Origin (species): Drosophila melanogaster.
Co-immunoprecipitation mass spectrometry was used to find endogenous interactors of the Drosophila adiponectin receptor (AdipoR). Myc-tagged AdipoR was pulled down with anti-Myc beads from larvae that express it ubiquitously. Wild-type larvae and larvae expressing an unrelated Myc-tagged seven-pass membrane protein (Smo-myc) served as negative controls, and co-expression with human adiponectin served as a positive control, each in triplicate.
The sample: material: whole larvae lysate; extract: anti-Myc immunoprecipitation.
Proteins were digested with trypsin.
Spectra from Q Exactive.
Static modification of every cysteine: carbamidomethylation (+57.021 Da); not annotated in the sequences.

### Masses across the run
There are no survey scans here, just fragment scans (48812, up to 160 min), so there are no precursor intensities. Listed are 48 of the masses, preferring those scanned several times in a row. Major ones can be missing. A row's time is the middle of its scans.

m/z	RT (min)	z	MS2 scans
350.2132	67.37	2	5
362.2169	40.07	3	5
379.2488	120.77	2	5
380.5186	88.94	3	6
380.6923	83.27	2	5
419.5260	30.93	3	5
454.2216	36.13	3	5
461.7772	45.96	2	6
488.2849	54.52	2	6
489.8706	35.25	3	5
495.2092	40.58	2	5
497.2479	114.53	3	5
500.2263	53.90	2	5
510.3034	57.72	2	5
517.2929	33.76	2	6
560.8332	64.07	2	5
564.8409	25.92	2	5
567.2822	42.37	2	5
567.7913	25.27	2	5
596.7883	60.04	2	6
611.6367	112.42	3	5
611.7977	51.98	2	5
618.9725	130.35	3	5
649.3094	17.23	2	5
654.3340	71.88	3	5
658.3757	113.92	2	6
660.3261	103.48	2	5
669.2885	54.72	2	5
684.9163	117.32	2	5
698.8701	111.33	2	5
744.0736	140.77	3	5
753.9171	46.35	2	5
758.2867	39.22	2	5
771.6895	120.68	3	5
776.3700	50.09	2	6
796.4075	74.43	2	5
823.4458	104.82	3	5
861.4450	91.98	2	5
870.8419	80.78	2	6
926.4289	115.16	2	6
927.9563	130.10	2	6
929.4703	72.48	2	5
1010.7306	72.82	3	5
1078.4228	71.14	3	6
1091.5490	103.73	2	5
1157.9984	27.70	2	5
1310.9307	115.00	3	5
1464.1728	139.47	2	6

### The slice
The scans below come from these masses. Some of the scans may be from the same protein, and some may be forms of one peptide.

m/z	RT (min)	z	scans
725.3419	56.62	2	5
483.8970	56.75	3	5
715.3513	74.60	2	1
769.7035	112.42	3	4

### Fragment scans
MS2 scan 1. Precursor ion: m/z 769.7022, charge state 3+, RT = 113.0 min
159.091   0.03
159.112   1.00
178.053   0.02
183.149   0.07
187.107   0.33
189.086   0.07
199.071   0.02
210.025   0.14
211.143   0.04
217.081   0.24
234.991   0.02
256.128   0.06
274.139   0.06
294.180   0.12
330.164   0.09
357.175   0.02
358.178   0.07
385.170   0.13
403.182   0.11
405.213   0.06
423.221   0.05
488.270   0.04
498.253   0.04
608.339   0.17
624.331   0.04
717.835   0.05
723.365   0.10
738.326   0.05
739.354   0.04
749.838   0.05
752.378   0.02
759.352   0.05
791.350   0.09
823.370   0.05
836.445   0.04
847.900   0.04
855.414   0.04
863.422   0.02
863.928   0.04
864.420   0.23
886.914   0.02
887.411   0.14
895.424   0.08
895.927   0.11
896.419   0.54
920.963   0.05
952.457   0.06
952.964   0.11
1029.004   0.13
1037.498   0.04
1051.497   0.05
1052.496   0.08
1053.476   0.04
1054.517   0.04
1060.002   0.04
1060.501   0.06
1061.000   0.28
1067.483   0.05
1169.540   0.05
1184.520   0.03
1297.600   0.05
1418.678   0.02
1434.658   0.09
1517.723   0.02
Identified fragments: -
ID: no peptide assigned

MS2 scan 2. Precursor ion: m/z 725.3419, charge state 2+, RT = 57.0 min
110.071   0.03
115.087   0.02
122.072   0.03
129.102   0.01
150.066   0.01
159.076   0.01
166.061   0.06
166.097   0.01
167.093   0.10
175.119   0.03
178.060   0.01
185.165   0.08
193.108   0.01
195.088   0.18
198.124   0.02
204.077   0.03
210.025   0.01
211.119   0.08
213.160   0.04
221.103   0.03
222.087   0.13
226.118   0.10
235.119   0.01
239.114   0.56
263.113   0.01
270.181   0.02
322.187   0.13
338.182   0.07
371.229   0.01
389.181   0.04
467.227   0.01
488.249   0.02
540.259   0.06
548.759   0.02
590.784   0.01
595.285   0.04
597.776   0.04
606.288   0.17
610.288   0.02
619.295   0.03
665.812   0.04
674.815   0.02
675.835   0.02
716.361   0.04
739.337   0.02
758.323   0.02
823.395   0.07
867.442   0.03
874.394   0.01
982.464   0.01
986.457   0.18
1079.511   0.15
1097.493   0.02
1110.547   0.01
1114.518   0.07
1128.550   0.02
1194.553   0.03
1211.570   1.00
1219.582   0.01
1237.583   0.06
Identified fragments: y1 (175.119), y2 (338.182), y3 (467.227), y4 (595.285), y6 (823.395), y7 (986.457), y8 (1114.518), y9 (1211.570), y9^2+ (606.288), y10^2+ (674.815), b2 (239.114), y8-NH3 (1097.493), y8-H2O^2+ (548.759), y9-NH3 (1194.553), y9-NH3^2+ (597.776), y10-H2O^2+ (665.812), b2-H2O (221.103), a2 (211.119), internal-PQ-CO (198.124), internal-PQ (226.118), internal-HP (235.119), internal-PQY (389.181), internal-PQYV (488.249), H immonium (110.071)
ID: THPQYVEQEYR
Confidence in the match: 99%
Alternative assignments: -
Protein: RE57116p (Cpr67Fa1, Q7JZ63)

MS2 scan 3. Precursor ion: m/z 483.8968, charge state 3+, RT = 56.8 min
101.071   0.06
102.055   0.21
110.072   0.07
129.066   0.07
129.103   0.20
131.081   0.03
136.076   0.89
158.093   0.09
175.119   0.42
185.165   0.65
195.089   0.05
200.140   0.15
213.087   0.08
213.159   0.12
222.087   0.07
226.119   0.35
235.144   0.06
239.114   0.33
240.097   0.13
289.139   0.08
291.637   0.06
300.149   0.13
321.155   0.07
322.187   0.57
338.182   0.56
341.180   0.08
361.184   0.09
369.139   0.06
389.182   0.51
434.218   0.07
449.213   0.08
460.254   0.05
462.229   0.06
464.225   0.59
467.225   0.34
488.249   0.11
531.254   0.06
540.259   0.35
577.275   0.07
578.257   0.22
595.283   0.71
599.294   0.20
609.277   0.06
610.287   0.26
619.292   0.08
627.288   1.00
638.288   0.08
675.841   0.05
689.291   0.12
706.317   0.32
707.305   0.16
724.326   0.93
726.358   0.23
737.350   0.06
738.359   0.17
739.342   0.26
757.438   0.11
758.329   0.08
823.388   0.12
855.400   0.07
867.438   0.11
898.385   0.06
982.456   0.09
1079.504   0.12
The same neutral mass as scan 2, in a different charge state and at about the same time. The peaks in common include that scan's b2, y1, y2, y3, y4 and y6.
Identified fragments: y1 (175.119), y2 (338.182), y3 (467.225), y4 (595.283), y5 (724.326), y6 (823.388), b2 (239.114), b4 (464.225), b5 (627.288), b6 (726.358), b7 (855.400), b10^2+ (638.288), y1-NH3 (158.093), y2-NH3 (321.155), y3-H2O (449.213), y4-H2O (577.275), y4-NH3 (578.257), y4-H2O^2+ (289.139), y5-H2O (706.317), y5-NH3 (707.305), b5-H2O (609.277), a5 (599.294), internal-PQ (226.119), internal-PQY (389.182), internal-PQYV (488.249), Q immonium (101.071), E immonium (102.055), H immonium (110.072), Y immonium (136.076)
ID: THPQYVEQEYR
Confidence in the match: 99%
Alternative assignments: -
Protein: RE57116p (Cpr67Fa1, Q7JZ63)

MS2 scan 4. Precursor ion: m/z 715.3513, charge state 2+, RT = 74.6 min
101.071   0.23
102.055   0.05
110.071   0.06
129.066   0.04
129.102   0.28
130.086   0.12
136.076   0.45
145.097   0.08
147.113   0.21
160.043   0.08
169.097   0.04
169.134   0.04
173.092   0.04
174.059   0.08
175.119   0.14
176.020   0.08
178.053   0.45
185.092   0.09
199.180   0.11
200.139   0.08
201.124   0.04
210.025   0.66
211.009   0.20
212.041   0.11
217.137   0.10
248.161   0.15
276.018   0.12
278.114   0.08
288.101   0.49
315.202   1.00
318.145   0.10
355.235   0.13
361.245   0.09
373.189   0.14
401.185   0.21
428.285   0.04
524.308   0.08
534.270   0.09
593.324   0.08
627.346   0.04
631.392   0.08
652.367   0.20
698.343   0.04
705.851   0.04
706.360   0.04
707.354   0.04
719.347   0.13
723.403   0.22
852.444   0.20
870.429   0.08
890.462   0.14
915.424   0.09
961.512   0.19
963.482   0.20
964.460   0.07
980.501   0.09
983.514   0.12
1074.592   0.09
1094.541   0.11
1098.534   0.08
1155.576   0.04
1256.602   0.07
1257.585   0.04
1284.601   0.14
Identified fragments: y1 (147.113), y2 (248.161), y3 (361.245), y4 (524.308), y6 (652.367), y7 (723.403), y8 (852.444), y9 (980.501), y10 (1094.541), b2 (173.092), y1-H2O (129.102), y1-NH3 (130.086), y9-NH3 (963.482), b3-H2O (318.145), a2 (145.097), Q immonium (101.071), E immonium (102.055), Y immonium (136.076)
ID: ATYNQEAGAYITK
Confidence in the match: 99%
Alternative assignments: -
Protein: RE57116p (Cpr67Fa1, Q7JZ63)

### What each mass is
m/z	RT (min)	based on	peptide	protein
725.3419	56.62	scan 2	THPQYVEQEYR	Cpr67Fa1
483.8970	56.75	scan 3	THPQYVEQEYR	Cpr67Fa1
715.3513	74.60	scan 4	ATYNQEAGAYITK	Cpr67Fa1
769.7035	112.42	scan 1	unknown	-

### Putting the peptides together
- Scans 2, 3 and 4: 2 peptides of RE57116p (Cpr67Fa1, Q7JZ63). These scans cover residues 36-48 and 132-142 of its 151 residues.